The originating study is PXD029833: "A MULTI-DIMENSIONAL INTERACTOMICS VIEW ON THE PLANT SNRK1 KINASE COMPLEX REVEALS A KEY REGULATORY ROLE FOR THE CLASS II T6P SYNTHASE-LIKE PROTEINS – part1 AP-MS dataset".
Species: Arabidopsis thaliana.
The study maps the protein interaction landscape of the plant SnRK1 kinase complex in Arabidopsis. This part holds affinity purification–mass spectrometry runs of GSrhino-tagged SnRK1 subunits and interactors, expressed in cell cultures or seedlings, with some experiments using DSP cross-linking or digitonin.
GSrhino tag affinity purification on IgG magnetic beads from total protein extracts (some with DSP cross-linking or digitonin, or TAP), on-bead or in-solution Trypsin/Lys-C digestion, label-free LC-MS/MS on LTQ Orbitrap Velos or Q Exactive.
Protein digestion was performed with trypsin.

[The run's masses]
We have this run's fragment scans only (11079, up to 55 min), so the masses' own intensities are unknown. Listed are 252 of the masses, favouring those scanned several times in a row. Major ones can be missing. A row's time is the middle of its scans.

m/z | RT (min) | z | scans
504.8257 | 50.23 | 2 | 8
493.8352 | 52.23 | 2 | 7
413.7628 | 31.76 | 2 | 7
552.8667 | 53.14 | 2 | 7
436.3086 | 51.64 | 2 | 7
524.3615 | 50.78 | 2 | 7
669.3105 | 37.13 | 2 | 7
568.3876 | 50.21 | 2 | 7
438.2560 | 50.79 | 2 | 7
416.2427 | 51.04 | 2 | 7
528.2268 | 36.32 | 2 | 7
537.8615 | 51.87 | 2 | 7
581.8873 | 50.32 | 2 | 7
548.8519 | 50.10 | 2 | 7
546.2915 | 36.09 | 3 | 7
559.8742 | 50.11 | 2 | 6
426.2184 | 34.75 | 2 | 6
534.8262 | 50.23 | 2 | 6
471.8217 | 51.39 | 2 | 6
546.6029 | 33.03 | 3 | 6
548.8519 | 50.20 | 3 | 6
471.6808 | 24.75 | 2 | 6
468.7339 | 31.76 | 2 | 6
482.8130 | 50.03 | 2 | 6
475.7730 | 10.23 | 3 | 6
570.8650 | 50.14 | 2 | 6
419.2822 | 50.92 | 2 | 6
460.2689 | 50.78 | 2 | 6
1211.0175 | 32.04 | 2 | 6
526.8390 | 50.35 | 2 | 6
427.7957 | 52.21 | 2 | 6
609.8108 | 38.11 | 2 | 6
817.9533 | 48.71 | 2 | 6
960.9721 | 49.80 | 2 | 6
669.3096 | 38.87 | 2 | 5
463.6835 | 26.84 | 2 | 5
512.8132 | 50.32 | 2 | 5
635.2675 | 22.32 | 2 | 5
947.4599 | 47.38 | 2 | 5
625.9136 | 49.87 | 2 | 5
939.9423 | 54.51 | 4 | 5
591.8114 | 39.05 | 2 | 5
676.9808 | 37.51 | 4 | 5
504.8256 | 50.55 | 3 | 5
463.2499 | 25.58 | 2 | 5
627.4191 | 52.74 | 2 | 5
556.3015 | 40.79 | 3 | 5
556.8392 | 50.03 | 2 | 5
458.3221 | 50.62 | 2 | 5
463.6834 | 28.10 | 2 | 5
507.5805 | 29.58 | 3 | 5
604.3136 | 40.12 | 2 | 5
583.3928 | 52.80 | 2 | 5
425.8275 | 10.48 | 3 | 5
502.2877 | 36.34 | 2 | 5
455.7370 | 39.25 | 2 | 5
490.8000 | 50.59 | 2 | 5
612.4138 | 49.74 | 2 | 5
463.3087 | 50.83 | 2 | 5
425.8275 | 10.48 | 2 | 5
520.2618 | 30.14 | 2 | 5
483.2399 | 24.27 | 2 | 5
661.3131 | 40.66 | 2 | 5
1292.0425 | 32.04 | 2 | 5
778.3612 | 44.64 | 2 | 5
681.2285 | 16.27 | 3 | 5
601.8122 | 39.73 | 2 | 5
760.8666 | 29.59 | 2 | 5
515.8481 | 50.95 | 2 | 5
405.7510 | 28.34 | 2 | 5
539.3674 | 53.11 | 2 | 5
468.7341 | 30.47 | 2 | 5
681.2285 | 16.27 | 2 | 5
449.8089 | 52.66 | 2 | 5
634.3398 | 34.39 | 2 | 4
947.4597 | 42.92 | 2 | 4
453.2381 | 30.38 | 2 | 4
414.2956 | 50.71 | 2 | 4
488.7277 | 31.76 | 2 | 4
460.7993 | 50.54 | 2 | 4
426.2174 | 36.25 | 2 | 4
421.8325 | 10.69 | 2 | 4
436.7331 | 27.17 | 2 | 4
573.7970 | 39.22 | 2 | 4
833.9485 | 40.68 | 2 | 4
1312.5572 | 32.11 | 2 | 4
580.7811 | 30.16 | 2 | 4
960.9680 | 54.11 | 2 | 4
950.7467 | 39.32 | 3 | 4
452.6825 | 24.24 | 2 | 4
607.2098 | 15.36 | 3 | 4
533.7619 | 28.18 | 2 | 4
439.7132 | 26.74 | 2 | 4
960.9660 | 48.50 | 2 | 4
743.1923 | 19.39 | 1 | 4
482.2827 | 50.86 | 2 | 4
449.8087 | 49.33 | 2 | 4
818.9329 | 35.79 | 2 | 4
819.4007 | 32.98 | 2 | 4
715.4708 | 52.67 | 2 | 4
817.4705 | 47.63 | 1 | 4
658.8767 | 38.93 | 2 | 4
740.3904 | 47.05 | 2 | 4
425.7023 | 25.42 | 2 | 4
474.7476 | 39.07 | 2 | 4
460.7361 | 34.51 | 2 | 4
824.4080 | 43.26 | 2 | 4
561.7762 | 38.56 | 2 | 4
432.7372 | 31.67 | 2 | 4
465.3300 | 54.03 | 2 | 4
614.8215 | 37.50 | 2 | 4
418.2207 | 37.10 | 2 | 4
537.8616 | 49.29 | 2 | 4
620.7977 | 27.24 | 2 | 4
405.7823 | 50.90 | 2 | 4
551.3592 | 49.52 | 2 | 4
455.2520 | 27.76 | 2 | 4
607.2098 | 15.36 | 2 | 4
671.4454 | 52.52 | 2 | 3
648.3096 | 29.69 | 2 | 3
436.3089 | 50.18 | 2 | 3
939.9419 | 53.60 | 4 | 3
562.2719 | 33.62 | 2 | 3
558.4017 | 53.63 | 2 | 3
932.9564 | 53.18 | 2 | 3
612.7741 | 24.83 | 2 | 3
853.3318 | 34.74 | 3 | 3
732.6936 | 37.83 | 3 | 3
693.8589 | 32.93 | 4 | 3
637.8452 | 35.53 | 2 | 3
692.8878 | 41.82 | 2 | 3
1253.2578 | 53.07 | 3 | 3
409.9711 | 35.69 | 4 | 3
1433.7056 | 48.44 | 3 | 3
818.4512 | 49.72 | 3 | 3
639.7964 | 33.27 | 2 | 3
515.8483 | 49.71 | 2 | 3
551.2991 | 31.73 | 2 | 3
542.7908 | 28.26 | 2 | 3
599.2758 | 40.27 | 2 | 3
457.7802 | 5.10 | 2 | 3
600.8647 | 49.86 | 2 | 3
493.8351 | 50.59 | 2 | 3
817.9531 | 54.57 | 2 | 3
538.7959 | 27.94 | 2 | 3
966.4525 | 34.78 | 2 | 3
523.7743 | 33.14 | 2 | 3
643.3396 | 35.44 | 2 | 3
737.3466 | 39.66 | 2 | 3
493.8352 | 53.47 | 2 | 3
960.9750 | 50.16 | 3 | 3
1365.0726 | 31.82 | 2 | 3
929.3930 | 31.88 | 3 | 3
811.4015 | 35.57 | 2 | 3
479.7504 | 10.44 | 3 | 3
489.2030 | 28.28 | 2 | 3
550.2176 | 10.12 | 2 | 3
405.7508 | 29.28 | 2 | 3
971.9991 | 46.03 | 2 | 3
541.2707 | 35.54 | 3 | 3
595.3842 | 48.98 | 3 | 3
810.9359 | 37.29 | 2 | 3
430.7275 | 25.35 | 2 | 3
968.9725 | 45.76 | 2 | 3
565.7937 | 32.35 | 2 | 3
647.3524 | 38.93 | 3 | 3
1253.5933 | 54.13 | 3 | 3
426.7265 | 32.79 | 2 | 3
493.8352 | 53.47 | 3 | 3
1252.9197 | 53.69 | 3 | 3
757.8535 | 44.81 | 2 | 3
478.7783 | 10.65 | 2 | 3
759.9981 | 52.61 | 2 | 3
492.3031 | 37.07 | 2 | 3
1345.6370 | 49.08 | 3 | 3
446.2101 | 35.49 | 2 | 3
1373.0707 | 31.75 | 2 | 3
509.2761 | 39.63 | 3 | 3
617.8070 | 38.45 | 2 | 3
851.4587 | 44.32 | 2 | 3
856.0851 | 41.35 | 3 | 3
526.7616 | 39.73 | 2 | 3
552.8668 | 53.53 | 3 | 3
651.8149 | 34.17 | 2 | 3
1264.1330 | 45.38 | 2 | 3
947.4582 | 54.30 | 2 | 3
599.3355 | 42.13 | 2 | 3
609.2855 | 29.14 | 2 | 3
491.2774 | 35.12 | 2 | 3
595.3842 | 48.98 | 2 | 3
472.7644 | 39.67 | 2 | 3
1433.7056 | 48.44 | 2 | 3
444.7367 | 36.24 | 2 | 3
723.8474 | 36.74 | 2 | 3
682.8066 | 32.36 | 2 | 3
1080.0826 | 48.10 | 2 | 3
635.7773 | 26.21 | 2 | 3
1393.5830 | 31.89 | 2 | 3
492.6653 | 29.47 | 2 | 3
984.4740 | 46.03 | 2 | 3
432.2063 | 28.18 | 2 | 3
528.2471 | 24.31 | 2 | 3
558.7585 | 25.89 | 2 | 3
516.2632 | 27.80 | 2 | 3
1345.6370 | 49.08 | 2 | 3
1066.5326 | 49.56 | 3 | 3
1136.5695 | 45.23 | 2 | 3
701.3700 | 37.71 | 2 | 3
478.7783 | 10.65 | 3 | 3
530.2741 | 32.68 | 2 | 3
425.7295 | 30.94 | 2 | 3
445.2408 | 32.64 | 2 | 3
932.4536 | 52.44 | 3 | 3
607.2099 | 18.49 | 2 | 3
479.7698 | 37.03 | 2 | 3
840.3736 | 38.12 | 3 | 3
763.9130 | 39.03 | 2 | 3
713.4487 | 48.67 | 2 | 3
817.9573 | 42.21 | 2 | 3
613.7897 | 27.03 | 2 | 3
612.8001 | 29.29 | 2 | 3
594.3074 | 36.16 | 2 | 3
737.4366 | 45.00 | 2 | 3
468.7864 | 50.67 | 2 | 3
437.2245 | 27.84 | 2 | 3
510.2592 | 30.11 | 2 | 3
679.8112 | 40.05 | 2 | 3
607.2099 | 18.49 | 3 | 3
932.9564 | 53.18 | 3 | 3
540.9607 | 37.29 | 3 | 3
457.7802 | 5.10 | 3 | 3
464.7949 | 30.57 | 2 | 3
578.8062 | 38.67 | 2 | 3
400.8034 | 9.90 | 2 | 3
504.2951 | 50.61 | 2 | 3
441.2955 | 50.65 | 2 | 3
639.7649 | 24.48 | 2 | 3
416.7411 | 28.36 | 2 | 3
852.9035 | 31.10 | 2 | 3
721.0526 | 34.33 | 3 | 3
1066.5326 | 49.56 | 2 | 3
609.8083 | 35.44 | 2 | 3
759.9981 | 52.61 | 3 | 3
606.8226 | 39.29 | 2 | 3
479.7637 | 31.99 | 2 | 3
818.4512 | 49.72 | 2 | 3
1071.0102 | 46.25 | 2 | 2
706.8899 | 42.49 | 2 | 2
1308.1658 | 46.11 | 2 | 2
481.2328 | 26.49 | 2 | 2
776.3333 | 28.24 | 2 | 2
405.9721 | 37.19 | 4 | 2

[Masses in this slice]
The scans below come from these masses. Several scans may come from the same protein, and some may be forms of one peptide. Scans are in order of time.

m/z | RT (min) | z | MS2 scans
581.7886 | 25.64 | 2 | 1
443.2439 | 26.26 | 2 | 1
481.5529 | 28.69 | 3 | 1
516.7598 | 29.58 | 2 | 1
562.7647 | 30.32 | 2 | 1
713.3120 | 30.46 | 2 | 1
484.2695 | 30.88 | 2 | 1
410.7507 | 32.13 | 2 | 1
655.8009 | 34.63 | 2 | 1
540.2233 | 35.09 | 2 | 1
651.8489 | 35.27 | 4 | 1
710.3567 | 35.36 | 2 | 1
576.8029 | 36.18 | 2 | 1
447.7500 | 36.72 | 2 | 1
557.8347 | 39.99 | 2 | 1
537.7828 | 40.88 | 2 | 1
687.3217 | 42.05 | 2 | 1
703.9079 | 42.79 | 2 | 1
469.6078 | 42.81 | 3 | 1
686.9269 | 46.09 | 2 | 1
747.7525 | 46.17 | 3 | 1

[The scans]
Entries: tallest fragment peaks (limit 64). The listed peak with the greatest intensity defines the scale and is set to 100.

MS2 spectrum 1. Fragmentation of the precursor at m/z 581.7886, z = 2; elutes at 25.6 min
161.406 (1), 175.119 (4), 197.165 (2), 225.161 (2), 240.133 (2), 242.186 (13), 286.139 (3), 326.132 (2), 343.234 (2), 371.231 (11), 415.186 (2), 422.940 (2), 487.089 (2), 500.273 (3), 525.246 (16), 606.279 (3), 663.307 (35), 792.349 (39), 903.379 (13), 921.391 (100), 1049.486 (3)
Best match: LKEEGGGSTER
Match confidence: 99%
Matched peaks: 175.12 y1, 225.16 b2-NH3, 242.19 b2, 343.23 a3, 371.23 b3, 500.27 b4, 525.25 y10^2, 606.28 y6, 663.31 y7, 792.35 y8, 903.38 y9-H2O, 921.39 y9, 1049.49 y10

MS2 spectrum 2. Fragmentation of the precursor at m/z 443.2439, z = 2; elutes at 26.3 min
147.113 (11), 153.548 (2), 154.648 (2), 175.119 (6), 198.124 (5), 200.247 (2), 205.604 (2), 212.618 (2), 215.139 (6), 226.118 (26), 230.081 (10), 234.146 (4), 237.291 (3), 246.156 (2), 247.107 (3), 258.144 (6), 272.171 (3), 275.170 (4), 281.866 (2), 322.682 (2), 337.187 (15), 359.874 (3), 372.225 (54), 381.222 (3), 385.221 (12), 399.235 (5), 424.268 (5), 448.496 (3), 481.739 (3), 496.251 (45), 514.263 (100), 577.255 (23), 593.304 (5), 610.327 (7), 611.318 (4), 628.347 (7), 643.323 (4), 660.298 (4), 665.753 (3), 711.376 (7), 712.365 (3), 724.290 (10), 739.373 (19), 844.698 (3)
Best match: EIRDPQK
Match confidence: 95%
Matched peaks: 147.11 y1, 198.12 PQ-CO internal, 215.14 a2, 226.12 PQ internal, 258.14 y2-NH3, 275.17 y2, 372.23 y3, 381.22 b3-H2O, 385.22 IRD internal, 399.24 b3, 496.25 b4-H2O, 514.26 b4, 593.30 b5-H2O, 611.32 b5, 711.38 a6, 739.37 b6

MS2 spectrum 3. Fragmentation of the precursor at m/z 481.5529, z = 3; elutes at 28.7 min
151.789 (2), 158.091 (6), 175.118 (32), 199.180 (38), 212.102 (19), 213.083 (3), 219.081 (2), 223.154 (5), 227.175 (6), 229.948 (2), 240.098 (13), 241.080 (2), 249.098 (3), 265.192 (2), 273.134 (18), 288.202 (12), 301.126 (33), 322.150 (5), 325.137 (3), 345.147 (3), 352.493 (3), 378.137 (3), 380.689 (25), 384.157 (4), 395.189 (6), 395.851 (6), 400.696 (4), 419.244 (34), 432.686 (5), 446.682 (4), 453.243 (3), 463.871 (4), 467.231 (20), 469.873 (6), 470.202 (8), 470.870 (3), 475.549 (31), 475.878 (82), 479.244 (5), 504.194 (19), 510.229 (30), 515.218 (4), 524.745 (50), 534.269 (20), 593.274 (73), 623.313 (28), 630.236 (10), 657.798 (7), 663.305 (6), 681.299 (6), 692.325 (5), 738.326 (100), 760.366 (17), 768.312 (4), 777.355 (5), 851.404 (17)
Best match: QEHDRNEDMIR
Match confidence: 99%
Matched peaks: 158.09 y1-NH3, 175.12 y1, 240.10 b2-H2O, 241.08 b2-NH3, 288.20 y2, 325.14 b5-NH3^2, 378.14 b3-NH3, 395.85 y9^3, 419.24 y3, 446.68 b7-NH3^2, 467.23 y7^2, 475.55 p-H2O^3, 475.88 p-NH3^3, 504.19 b8-NH3^2, 515.22 DRNE internal, 524.75 y8^2, 534.27 y4, 593.27 y9^2, 657.80 y10^2, 663.31 y5, 777.36 y6

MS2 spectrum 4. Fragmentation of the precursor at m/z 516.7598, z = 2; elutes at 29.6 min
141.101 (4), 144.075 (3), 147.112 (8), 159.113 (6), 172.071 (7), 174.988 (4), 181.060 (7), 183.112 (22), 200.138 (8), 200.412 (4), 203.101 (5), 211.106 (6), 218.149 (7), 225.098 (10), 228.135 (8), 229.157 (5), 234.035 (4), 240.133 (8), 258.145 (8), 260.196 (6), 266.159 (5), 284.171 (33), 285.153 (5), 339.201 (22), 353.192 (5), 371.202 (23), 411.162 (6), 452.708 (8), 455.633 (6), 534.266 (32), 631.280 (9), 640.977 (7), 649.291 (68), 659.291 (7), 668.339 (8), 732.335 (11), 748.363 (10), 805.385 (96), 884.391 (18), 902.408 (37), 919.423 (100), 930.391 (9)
Best match: INGVDYSHK
Match confidence: 99%
Matched peaks: 144.08 NG-CO internal, 147.11 y1, 172.07 NG internal, 200.14 a2, 211.11 b2-NH3, 225.10 SH internal, 228.14 b2, 266.16 y2-H2O, 284.17 y2, 285.15 b3, 353.19 y3-H2O, 371.20 y3, 534.27 y4, 631.28 y5-H2O, 649.29 y5, 748.36 y6, 805.39 y7, 902.41 y8-NH3, 919.42 y8

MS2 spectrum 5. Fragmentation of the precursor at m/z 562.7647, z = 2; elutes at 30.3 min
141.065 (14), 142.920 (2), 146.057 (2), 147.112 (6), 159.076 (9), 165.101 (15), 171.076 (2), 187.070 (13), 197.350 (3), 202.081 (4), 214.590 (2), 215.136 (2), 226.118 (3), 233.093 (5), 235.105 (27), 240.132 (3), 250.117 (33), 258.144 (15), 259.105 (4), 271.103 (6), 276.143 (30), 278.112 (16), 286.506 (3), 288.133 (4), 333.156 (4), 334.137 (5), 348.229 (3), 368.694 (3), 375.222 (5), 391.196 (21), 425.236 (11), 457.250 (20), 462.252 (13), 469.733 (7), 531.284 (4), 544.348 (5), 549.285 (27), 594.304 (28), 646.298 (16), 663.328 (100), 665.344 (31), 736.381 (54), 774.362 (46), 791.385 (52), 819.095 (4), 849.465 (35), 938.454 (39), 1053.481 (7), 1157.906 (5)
Best match: ADFQNSSVEK
Match confidence: 99%
Matched peaks: 147.11 y1, 159.08 a2, 187.07 b2, 202.08 NS internal, 258.14 y2-H2O, 334.14 b3, 375.22 y3, 462.25 y4, 469.73 y8^2, 549.29 y5, 646.30 y6-NH3, 663.33 y6, 774.36 y7-NH3, 791.39 y7, 938.45 y8, 1053.48 y9

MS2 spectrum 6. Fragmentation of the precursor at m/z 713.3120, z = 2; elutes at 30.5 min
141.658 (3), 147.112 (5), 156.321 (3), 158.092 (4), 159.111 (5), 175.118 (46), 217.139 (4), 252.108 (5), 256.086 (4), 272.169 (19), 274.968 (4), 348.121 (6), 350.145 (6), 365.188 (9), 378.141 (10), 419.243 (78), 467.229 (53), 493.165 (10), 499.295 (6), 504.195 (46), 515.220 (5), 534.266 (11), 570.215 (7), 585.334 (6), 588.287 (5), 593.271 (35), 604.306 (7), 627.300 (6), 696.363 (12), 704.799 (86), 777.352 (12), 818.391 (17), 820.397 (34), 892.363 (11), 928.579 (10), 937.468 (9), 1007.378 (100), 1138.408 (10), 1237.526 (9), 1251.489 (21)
Relative to scan 3, this peptide measures about 17.03 Da lighter. The peaks in common include scan 3's y1, y3, y4, y6, y7^2 and y9^2.
Best match: [Gln->pyro-Glu]-QEHDRNEDMIR
Match confidence: 99%
Matched peaks: 158.09 y1-NH3, 175.12 y1, 350.15 a3, 378.14 b3, 419.24 y3, 467.23 y7^2, 493.17 b4, 504.20 b8^2, 515.22 DRNE internal, 534.27 y4, 593.27 y9^2, 704.80 p-NH3^2, 777.35 y6, 1007.38 b8, 1138.41 b9, 1251.49 b10

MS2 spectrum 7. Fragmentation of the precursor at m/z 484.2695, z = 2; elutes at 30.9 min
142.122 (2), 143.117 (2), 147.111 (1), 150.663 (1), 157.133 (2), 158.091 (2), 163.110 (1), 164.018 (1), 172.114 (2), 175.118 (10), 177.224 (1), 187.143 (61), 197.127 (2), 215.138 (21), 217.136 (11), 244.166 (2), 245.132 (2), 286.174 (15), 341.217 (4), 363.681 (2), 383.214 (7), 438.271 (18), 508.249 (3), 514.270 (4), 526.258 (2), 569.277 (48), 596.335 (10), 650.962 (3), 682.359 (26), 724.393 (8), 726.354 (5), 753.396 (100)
Best match: TIAIGEHAR
Match confidence: 98%
Matched peaks: 158.09 y1-NH3, 175.12 y1, 187.14 a2, 197.13 b2-H2O, 215.14 b2, 286.17 b3, 383.21 y3, 438.27 b5-H2O, 569.28 y5, 682.36 y6, 753.40 y7

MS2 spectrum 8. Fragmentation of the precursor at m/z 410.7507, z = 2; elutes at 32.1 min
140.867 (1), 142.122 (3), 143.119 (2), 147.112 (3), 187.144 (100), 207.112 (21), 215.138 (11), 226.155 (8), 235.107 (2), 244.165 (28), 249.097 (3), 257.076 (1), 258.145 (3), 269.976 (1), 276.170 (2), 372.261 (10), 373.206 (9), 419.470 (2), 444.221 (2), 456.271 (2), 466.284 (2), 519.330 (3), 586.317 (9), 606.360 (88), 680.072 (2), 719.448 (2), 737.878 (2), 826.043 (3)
Best match: TISFKPK
Match confidence: 99%
Matched peaks: 147.11 y1, 187.14 a2, 207.11 SF-CO internal, 215.14 b2, 226.16 y2-H2O, 235.11 SF internal, 244.17 y2, 276.17 FK internal, 372.26 y3, 519.33 y4, 606.36 y5, 719.45 y6

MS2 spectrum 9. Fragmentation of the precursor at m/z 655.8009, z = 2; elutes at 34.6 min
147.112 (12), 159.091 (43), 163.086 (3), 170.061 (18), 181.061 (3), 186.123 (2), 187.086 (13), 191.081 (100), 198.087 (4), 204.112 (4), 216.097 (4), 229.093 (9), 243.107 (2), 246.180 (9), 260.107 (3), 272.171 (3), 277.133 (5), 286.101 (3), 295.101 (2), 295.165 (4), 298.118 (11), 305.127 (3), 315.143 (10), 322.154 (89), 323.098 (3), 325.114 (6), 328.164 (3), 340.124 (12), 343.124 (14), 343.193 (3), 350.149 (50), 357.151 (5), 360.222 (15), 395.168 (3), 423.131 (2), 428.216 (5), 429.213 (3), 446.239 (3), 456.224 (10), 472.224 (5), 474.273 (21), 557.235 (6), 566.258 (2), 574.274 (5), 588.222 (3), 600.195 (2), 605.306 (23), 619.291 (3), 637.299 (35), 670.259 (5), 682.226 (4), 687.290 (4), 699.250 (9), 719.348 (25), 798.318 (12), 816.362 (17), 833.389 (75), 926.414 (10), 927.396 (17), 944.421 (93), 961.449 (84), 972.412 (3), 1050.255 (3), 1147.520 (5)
Best match: YWQNNMNNVK
Match confidence: 99%
Matched peaks: 147.11 y1, 159.09 imm. W, 229.09 NN internal, 243.11 QN internal, 246.18 y2, 315.14 WQ internal, 322.15 a2, 343.19 y3-NH3, 350.15 b2, 357.15 QNN internal, 360.22 y3, 574.27 y9^2, 605.31 y5, 719.35 y6, 816.36 y7-NH3, 833.39 y7, 944.42 y8-NH3, 961.45 y8, 1147.52 y9

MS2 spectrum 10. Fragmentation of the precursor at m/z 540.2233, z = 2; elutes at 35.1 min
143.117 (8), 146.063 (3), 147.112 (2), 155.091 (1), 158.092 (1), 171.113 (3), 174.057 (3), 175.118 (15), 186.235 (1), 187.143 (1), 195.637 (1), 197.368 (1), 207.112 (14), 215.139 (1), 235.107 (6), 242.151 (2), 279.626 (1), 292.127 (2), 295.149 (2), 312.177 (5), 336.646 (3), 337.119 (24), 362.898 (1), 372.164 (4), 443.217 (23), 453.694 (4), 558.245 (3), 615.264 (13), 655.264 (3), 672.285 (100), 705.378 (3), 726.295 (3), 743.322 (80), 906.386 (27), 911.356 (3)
Best match: [Acetyl]-MYAGGDMHR
Match confidence: 99%
Matched peaks: 146.06 a1, 158.09 y1-NH3, 174.06 b1, 175.12 y1, 207.11 YA-CO internal, 235.11 YA internal, 279.63 y4^2, 292.13 YAG internal, 295.15 y2-NH3, 312.18 y2, 336.65 y6^2, 337.12 b2, 372.16 y7^2, 443.22 y3, 453.69 y8^2, 558.25 y4, 615.26 y5, 655.26 y6-NH3, 672.29 y6, 726.30 y7-NH3, 743.32 y7, 906.39 y8

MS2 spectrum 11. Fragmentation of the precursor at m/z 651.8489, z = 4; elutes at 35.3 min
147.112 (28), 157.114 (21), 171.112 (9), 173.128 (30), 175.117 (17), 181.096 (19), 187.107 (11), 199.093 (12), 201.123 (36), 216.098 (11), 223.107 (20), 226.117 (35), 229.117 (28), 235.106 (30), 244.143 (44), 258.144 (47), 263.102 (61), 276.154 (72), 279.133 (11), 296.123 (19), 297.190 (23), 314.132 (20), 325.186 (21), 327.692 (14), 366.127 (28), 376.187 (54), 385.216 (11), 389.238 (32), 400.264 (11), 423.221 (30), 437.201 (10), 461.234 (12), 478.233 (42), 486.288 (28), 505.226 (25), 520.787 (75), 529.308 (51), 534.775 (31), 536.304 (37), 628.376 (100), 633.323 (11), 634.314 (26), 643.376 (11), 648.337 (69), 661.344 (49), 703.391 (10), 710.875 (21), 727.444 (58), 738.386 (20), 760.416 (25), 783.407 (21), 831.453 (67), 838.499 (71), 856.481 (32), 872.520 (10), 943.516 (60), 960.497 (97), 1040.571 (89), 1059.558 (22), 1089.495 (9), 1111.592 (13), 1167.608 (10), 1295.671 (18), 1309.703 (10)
Best match: YSDVKPAGHLVQPTAPSEVVERPK
Match confidence: 99%
Matched peaks: 147.11 y1, 223.11 a2, 226.12 PAG internal, 296.12 PSE-H2O internal, 297.19 KPA internal, 314.13 PSE internal, 325.19 VQP internal, 366.13 b3, 385.22 VER internal, 400.26 y3, 478.23 b9^2, 520.79 y9^2, 529.31 y4, 534.78 b10^2, 628.38 y5, 648.34 b12^2, 710.88 y13-NH3^2, 727.44 y6, 738.39 b14-H2O^2, 856.48 y7, 943.52 y8, 1040.57 y9, 1167.61 b11, 1295.67 b12, 1309.70 y12
Another precursor seems to contribute: AATVEAVTVAGEGK/2 at m/z 651.85, with 461.23 y5, 661.34 y7, 760.42 y8, 831.45 y9, 960.50 y10, 1059.56 y11

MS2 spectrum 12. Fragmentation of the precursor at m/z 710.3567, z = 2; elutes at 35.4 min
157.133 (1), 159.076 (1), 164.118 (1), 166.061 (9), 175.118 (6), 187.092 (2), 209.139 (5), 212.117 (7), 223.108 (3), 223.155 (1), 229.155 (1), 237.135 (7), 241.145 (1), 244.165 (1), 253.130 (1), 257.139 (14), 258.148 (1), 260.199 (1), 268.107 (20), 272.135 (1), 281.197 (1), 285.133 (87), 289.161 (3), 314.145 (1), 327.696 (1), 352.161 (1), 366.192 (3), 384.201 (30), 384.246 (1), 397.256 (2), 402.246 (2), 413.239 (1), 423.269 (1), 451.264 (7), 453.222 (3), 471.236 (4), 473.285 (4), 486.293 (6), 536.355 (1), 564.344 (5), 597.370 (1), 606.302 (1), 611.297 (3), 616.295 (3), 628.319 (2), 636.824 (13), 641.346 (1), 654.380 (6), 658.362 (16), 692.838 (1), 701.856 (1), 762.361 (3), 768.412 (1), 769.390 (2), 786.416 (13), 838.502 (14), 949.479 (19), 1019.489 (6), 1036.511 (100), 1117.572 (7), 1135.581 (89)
Best match: FHVSYQGQALNR
Match confidence: 99%
Matched peaks: 175.12 y1, 209.14 HV-CO internal, 237.14 HV internal, 257.14 a2, 272.14 y2-NH3, 285.13 b2, 289.16 y2, 314.15 QGQ internal, 366.19 b3-H2O, 384.20 b3, 402.25 y3, 453.22 b4-H2O, 471.24 b4, 473.29 y4, 628.32 y11-NH3^2, 636.82 y11^2, 658.36 y6, 762.36 b6, 769.39 y7-NH3, 786.42 y7, 949.48 y8, 1019.49 y9-NH3, 1036.51 y9, 1117.57 y10-H2O, 1135.58 y10

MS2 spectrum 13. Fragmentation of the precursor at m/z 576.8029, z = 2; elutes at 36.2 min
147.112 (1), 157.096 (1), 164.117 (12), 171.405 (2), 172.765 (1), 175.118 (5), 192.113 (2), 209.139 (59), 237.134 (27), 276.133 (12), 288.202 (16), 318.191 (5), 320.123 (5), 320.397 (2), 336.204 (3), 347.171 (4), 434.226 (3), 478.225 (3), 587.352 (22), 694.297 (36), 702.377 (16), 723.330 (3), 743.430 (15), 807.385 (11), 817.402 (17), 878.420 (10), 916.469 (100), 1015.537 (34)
Best match: HVVDDGLELR
Match confidence: 99%
Matched peaks: 175.12 y1, 209.14 a2, 237.13 b2, 288.20 y2, 318.19 b3-H2O, 336.20 b3, 587.35 y5, 702.38 y6, 817.40 y7, 916.47 y8, 1015.54 y9

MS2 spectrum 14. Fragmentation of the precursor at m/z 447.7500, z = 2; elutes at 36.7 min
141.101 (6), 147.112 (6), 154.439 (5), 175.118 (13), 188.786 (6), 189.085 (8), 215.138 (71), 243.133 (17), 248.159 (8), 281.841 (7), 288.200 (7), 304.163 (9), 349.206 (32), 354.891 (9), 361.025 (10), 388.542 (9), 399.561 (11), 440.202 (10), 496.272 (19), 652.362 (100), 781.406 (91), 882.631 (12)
Best match: IEGVFTTK
Match confidence: 99%
Matched peaks: 147.11 y1, 215.14 a2, 243.13 b2, 248.16 y2, 304.16 GVF internal, 349.21 y3, 496.27 y4, 652.36 y6, 781.41 y7

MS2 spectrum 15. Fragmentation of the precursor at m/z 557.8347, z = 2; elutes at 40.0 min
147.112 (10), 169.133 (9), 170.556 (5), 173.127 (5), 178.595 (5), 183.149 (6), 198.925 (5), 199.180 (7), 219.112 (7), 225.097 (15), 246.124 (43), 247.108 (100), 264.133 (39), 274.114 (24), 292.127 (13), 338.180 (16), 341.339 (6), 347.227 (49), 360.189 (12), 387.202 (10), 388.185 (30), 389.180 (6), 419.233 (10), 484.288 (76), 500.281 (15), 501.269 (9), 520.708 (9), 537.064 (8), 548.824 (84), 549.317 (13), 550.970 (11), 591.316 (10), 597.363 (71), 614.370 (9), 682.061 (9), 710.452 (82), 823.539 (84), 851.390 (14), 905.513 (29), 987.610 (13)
Best match: QYILLHSLK
Match confidence: 99%
Matched peaks: 147.11 y1, 225.10 HS internal, 264.13 a2, 274.11 b2-H2O, 292.13 b2, 338.18 LHS internal, 347.23 y3, 387.20 b3-H2O, 388.19 b3-NH3, 419.23 b7-H2O^2, 484.29 y4, 500.28 b4-H2O, 501.27 b4-NH3, 548.82 p-H2O^2, 549.32 p-NH3^2, 597.36 y5, 710.45 y6, 823.54 y7

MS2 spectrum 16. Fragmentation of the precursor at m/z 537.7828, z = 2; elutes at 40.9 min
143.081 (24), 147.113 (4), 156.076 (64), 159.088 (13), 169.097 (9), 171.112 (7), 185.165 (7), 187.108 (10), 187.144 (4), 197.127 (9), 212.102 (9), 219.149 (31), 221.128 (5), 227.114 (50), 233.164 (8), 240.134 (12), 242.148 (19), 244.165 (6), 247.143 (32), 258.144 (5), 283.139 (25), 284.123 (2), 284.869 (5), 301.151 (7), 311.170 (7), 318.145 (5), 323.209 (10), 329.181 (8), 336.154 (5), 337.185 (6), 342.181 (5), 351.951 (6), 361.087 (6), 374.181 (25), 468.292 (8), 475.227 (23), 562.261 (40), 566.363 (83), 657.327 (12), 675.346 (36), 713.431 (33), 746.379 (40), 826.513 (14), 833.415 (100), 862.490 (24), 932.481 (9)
Best match: AAVSALSTFAH
Match confidence: 99%
Matched peaks: 143.08 b2, 156.08 y1, 169.10 VS-H2O internal, 171.11 AV internal, 187.11 VS internal, 227.11 y2, 240.13 AVS-H2O internal, 242.15 b3, 258.14 AVS internal, 311.17 b4-H2O, 318.15 STF-H2O internal, 329.18 b4, 336.15 STF internal, 374.18 y3, 475.23 y4, 562.26 y5, 657.33 y6-H2O, 675.35 y6, 746.38 y7, 833.42 y8, 932.48 y9

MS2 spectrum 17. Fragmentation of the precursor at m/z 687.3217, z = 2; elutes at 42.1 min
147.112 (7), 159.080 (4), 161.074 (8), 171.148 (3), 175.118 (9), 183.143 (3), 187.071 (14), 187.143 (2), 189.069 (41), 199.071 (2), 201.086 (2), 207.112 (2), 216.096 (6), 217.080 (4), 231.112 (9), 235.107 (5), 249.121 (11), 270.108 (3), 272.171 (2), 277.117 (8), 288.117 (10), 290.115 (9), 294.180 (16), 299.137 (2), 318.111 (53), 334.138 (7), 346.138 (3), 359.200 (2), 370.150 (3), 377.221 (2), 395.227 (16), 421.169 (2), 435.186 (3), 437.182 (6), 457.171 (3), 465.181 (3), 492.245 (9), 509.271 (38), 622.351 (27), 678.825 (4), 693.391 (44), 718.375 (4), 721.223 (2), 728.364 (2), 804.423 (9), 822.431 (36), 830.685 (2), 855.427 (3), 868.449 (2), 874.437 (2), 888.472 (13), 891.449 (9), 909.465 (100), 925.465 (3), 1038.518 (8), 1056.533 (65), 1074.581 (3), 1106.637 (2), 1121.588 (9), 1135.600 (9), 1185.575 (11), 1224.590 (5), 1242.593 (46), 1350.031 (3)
Best match: MGEFSEAINTFK
Match confidence: 99%
Matched peaks: 147.11 y1, 161.07 a2, 187.07 GE internal, 189.07 b2, 199.07 SE-H2O internal, 201.09 EA internal, 207.11 FS-CO internal, 216.10 NT internal, 217.08 SE internal, 231.11 TF-H2O internal, 235.11 FS internal, 249.12 TF internal, 270.11 SEA-H2O internal, 277.12 EF internal, 288.12 SEA internal, 290.12 a3, 294.18 y2, 318.11 b3, 334.14 GEF internal, 377.22 y3-H2O, 395.23 y3, 421.17 GEFS internal, 435.19 FSEA internal, 437.18 a4, 465.18 b4, 492.25 y4-NH3, 509.27 y4, 622.35 y5, 693.39 y6, 804.42 y7-H2O, 822.43 y7, 891.45 y8-H2O, 909.47 y8, 1038.52 y9-H2O, 1056.53 y9, 1185.58 y10, 1224.59 y11-H2O, 1242.59 y11

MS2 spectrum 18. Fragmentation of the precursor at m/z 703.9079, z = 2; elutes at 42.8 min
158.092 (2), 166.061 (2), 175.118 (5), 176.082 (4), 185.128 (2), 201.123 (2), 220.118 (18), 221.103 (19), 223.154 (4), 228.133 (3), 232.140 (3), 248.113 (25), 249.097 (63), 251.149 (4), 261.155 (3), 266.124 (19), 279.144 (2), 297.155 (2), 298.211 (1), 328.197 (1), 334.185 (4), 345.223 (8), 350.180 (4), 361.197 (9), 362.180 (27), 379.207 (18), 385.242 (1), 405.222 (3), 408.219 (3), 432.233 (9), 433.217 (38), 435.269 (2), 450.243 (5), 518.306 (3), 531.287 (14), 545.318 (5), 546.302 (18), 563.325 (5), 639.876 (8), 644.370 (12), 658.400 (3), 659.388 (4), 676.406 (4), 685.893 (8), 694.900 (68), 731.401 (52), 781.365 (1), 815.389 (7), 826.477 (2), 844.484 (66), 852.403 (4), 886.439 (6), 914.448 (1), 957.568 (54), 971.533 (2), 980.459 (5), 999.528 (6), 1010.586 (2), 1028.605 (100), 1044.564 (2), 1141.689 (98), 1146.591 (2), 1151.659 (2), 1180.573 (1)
Best match: QHLALLSLGEIGR
Match confidence: 99%
Matched peaks: 158.09 y1-NH3, 175.12 y1, 185.13 LA internal, 201.12 LS internal, 223.15 HL-CO internal, 232.14 y2, 248.11 b2-H2O, 249.10 b2-NH3, 251.15 HL internal, 266.12 b2, 298.21 LAL internal, 328.20 y3-NH3, 345.22 y3, 361.20 b3-H2O, 362.18 b3-NH3, 379.21 b3, 385.24 ALLS internal, 432.23 b4-H2O, 433.22 b4-NH3, 435.27 HLAL internal, 450.24 b4, 531.29 y5, 545.32 b5-H2O, 546.30 b5-NH3, 563.33 b5, 639.88 y12^2, 644.37 y6, 658.40 b6-H2O, 659.39 b6-NH3, 676.41 b6, 694.90 p-H2O^2, 731.40 y7, 826.48 y8-H2O, 844.48 y8, 957.57 y9, 1010.59 y10-H2O, 1028.61 y10, 1141.69 y11

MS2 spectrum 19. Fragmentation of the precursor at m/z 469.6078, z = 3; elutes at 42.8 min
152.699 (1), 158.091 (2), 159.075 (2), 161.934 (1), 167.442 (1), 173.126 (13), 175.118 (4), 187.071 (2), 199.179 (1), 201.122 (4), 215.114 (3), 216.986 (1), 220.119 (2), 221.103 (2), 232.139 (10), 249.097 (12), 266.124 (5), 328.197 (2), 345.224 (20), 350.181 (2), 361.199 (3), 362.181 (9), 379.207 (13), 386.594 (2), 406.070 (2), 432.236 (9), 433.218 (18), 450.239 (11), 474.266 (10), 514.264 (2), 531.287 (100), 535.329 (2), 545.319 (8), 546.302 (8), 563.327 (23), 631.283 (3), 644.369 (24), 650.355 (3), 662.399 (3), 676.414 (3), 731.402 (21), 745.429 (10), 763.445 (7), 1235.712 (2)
The same neutral mass as scan 18, in a different charge state and at about the same time. Shared peaks include that scan's b5, b6, y1, y2, y3, y5, y6 and y7.
Best match: QHLALLSLGEIGR
Match confidence: 99%
Matched peaks: 158.09 y1-NH3, 159.08 GE-CO internal, 173.13 LS-CO internal, 175.12 y1, 187.07 GE internal, 201.12 LS internal, 215.11 y2-NH3, 232.14 y2, 249.10 b2-NH3, 266.12 b2, 328.20 y3-NH3, 345.22 y3, 361.20 b3-H2O, 362.18 b3-NH3, 379.21 b3, 432.24 b4-H2O, 433.22 b4-NH3, 474.27 y4, 514.26 y5-NH3, 531.29 y5, 535.33 a5, 545.32 b5-H2O, 546.30 b5-NH3, 563.33 b5, 644.37 y6, 676.41 b6, 731.40 y7, 745.43 b7-H2O, 763.45 b7

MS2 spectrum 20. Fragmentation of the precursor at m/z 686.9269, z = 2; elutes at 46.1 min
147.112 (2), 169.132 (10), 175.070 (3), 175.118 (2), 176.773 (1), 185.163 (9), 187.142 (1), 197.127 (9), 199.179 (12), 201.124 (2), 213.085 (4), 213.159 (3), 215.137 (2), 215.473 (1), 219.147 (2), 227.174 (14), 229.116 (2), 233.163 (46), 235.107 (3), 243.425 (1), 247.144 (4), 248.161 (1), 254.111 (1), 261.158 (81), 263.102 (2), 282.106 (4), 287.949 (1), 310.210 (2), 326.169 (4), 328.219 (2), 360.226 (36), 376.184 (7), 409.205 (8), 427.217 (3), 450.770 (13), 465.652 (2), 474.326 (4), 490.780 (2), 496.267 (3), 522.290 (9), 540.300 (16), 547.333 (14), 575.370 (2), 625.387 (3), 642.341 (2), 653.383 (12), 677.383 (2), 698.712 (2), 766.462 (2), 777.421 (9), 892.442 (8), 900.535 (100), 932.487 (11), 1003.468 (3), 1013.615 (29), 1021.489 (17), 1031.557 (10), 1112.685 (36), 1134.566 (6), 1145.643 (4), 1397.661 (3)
Best match: IFVLPDLTLITK
Match confidence: 99%
Matched peaks: 147.11 y1, 185.16 VL-CO internal, 187.14 LT-CO internal, 197.13 LT-H2O internal, 199.18 LI-CO internal, 213.09 PD internal, 213.16 VL internal, 215.14 LT internal, 219.15 FV-CO internal, 227.17 LI internal, 229.12 DL internal, 233.16 a2, 247.14 FV internal, 248.16 y2, 261.16 b2, 310.21 VLP internal, 326.17 LPD internal, 328.22 LTL internal, 360.23 b3, 427.22 PDLT internal, 450.77 y8^2, 474.33 y4, 540.30 PDLTL internal, 575.37 y5, 653.38 PDLTLI internal, 900.54 y8, 1013.62 y9, 1112.69 y10

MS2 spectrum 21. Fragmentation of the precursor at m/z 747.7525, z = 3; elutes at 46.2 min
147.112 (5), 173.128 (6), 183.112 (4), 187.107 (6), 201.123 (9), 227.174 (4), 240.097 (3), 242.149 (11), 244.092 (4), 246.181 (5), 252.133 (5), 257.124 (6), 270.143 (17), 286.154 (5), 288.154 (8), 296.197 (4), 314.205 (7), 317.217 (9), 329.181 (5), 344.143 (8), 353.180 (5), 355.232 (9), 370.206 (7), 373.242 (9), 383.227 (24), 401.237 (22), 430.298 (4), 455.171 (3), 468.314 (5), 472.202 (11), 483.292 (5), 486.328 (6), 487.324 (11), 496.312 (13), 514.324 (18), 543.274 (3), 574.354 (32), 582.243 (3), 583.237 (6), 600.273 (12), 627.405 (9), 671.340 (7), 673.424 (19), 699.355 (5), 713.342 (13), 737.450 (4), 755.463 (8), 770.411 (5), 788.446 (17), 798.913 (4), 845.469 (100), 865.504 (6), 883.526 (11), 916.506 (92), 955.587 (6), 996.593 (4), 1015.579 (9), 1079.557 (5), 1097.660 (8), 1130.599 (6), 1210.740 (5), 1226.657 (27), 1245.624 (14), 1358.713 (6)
Best match: LSSIILQQLDDVAGDVSGLAVK
Match confidence: 99%
Matched peaks: 147.11 y1, 173.13 a2, 183.11 b2-H2O, 187.11 VS internal, 201.12 b2, 227.17 II internal, 242.15 LQ internal, 244.09 AGD internal, 246.18 y2, 257.12 QQ internal, 270.14 b3-H2O, 288.15 b3, 296.20 SII-H2O internal, 314.21 SII internal, 317.22 y3, 329.18 SGLA internal, 344.14 LDD internal, 355.23 ILQ internal, 370.21 LQQ internal, 373.24 a4, 383.23 b4-H2O, 401.24 b4, 430.30 y4, 468.31 IILQ internal, 472.20 QLDD internal, 483.29 ILQQ internal, 486.33 a5, 487.32 y5, 496.31 b5-H2O, 514.32 b5, 574.35 y6, 627.41 b6, 671.34 y14-NH3^2, 673.42 y7, 737.45 b7-H2O, 755.46 b7, 788.45 y8, 798.91 y16-H2O^2, 845.47 y9, 865.50 b8-H2O, 883.53 b8, 916.51 y10, 1015.58 y11, 1130.60 y12, 1226.66 b11, 1245.62 y13, 1358.71 y14

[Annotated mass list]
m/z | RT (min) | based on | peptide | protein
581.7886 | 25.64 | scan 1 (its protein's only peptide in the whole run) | LKEEGGGSTER | Metal ion-binding protein (F4IX22) (rests on one peptide)
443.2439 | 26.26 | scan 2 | EIRDPQK | ERF115
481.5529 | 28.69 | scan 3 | QEHDRNEDMIR | CAND1
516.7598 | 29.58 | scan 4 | INGVDYSHK | CAND1
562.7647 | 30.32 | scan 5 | ADFQNSSVEK | CAND1
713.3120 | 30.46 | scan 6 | [Gln->pyro-Glu]-QEHDRNEDMIR | CAND1
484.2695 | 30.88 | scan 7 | TIAIGEHAR | DNA damage-binding protein 1 (A0A7G2EZS2)
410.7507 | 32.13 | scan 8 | TISFKPK | CAND1
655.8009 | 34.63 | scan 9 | YWQNNMNNVK | FY
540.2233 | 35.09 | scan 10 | [Acetyl]-MYAGGDMHR | FY
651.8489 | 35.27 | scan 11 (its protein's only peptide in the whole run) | YSDVKPAGHLVQPTAPSEVVERPK | T23J18.15 (Q9LPY6) (rests on one peptide)
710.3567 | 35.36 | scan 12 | FHVSYQGQALNR | ACR12
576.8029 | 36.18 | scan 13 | HVVDDGLELR | CAND1
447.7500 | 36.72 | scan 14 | IEGVFTTK | HIPP33 (or a close relative)
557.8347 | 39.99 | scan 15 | QYILLHSLK | CAND1
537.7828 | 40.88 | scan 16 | AAVSALSTFAH | CAND1
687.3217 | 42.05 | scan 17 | MGEFSEAINTFK | GRP23
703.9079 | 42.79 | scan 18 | QHLALLSLGEIGR | CAND1
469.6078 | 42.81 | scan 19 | QHLALLSLGEIGR | CAND1
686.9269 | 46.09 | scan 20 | IFVLPDLTLITK | DNA damage-binding protein 1 (A0A7G2EZS2)
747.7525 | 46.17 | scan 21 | LSSIILQQLDDVAGDVSGLAVK | CAND1

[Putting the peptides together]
- Scans 3, 4, 5, 6, 8, 13, 15, 16, 18, 19 and 21: 9 peptides of Cullin-associated NEDD8-dissociated protein 1 (CAND1, Q8L5Y6). These scans cover residues 49-70, 832-844, 903-911, 922-931, 1025-1035, 1073-1082, 1153-1159, 1165-1175 and 1187-1195 of its 1219 residues.
- Scans 7 and 20: 2 peptides of DNA damage-binding protein 1 (AT9943_LOCUS16218, A0A7G2EZS2). These scans cover residues 562-573 and 708-716 of its 1088 residues.
- Scans 9 and 10: 2 peptides of Flowering time control protein FY (FY, Q6NLV4). These scans cover residues 1-9 and 191-200 of its 647 residues.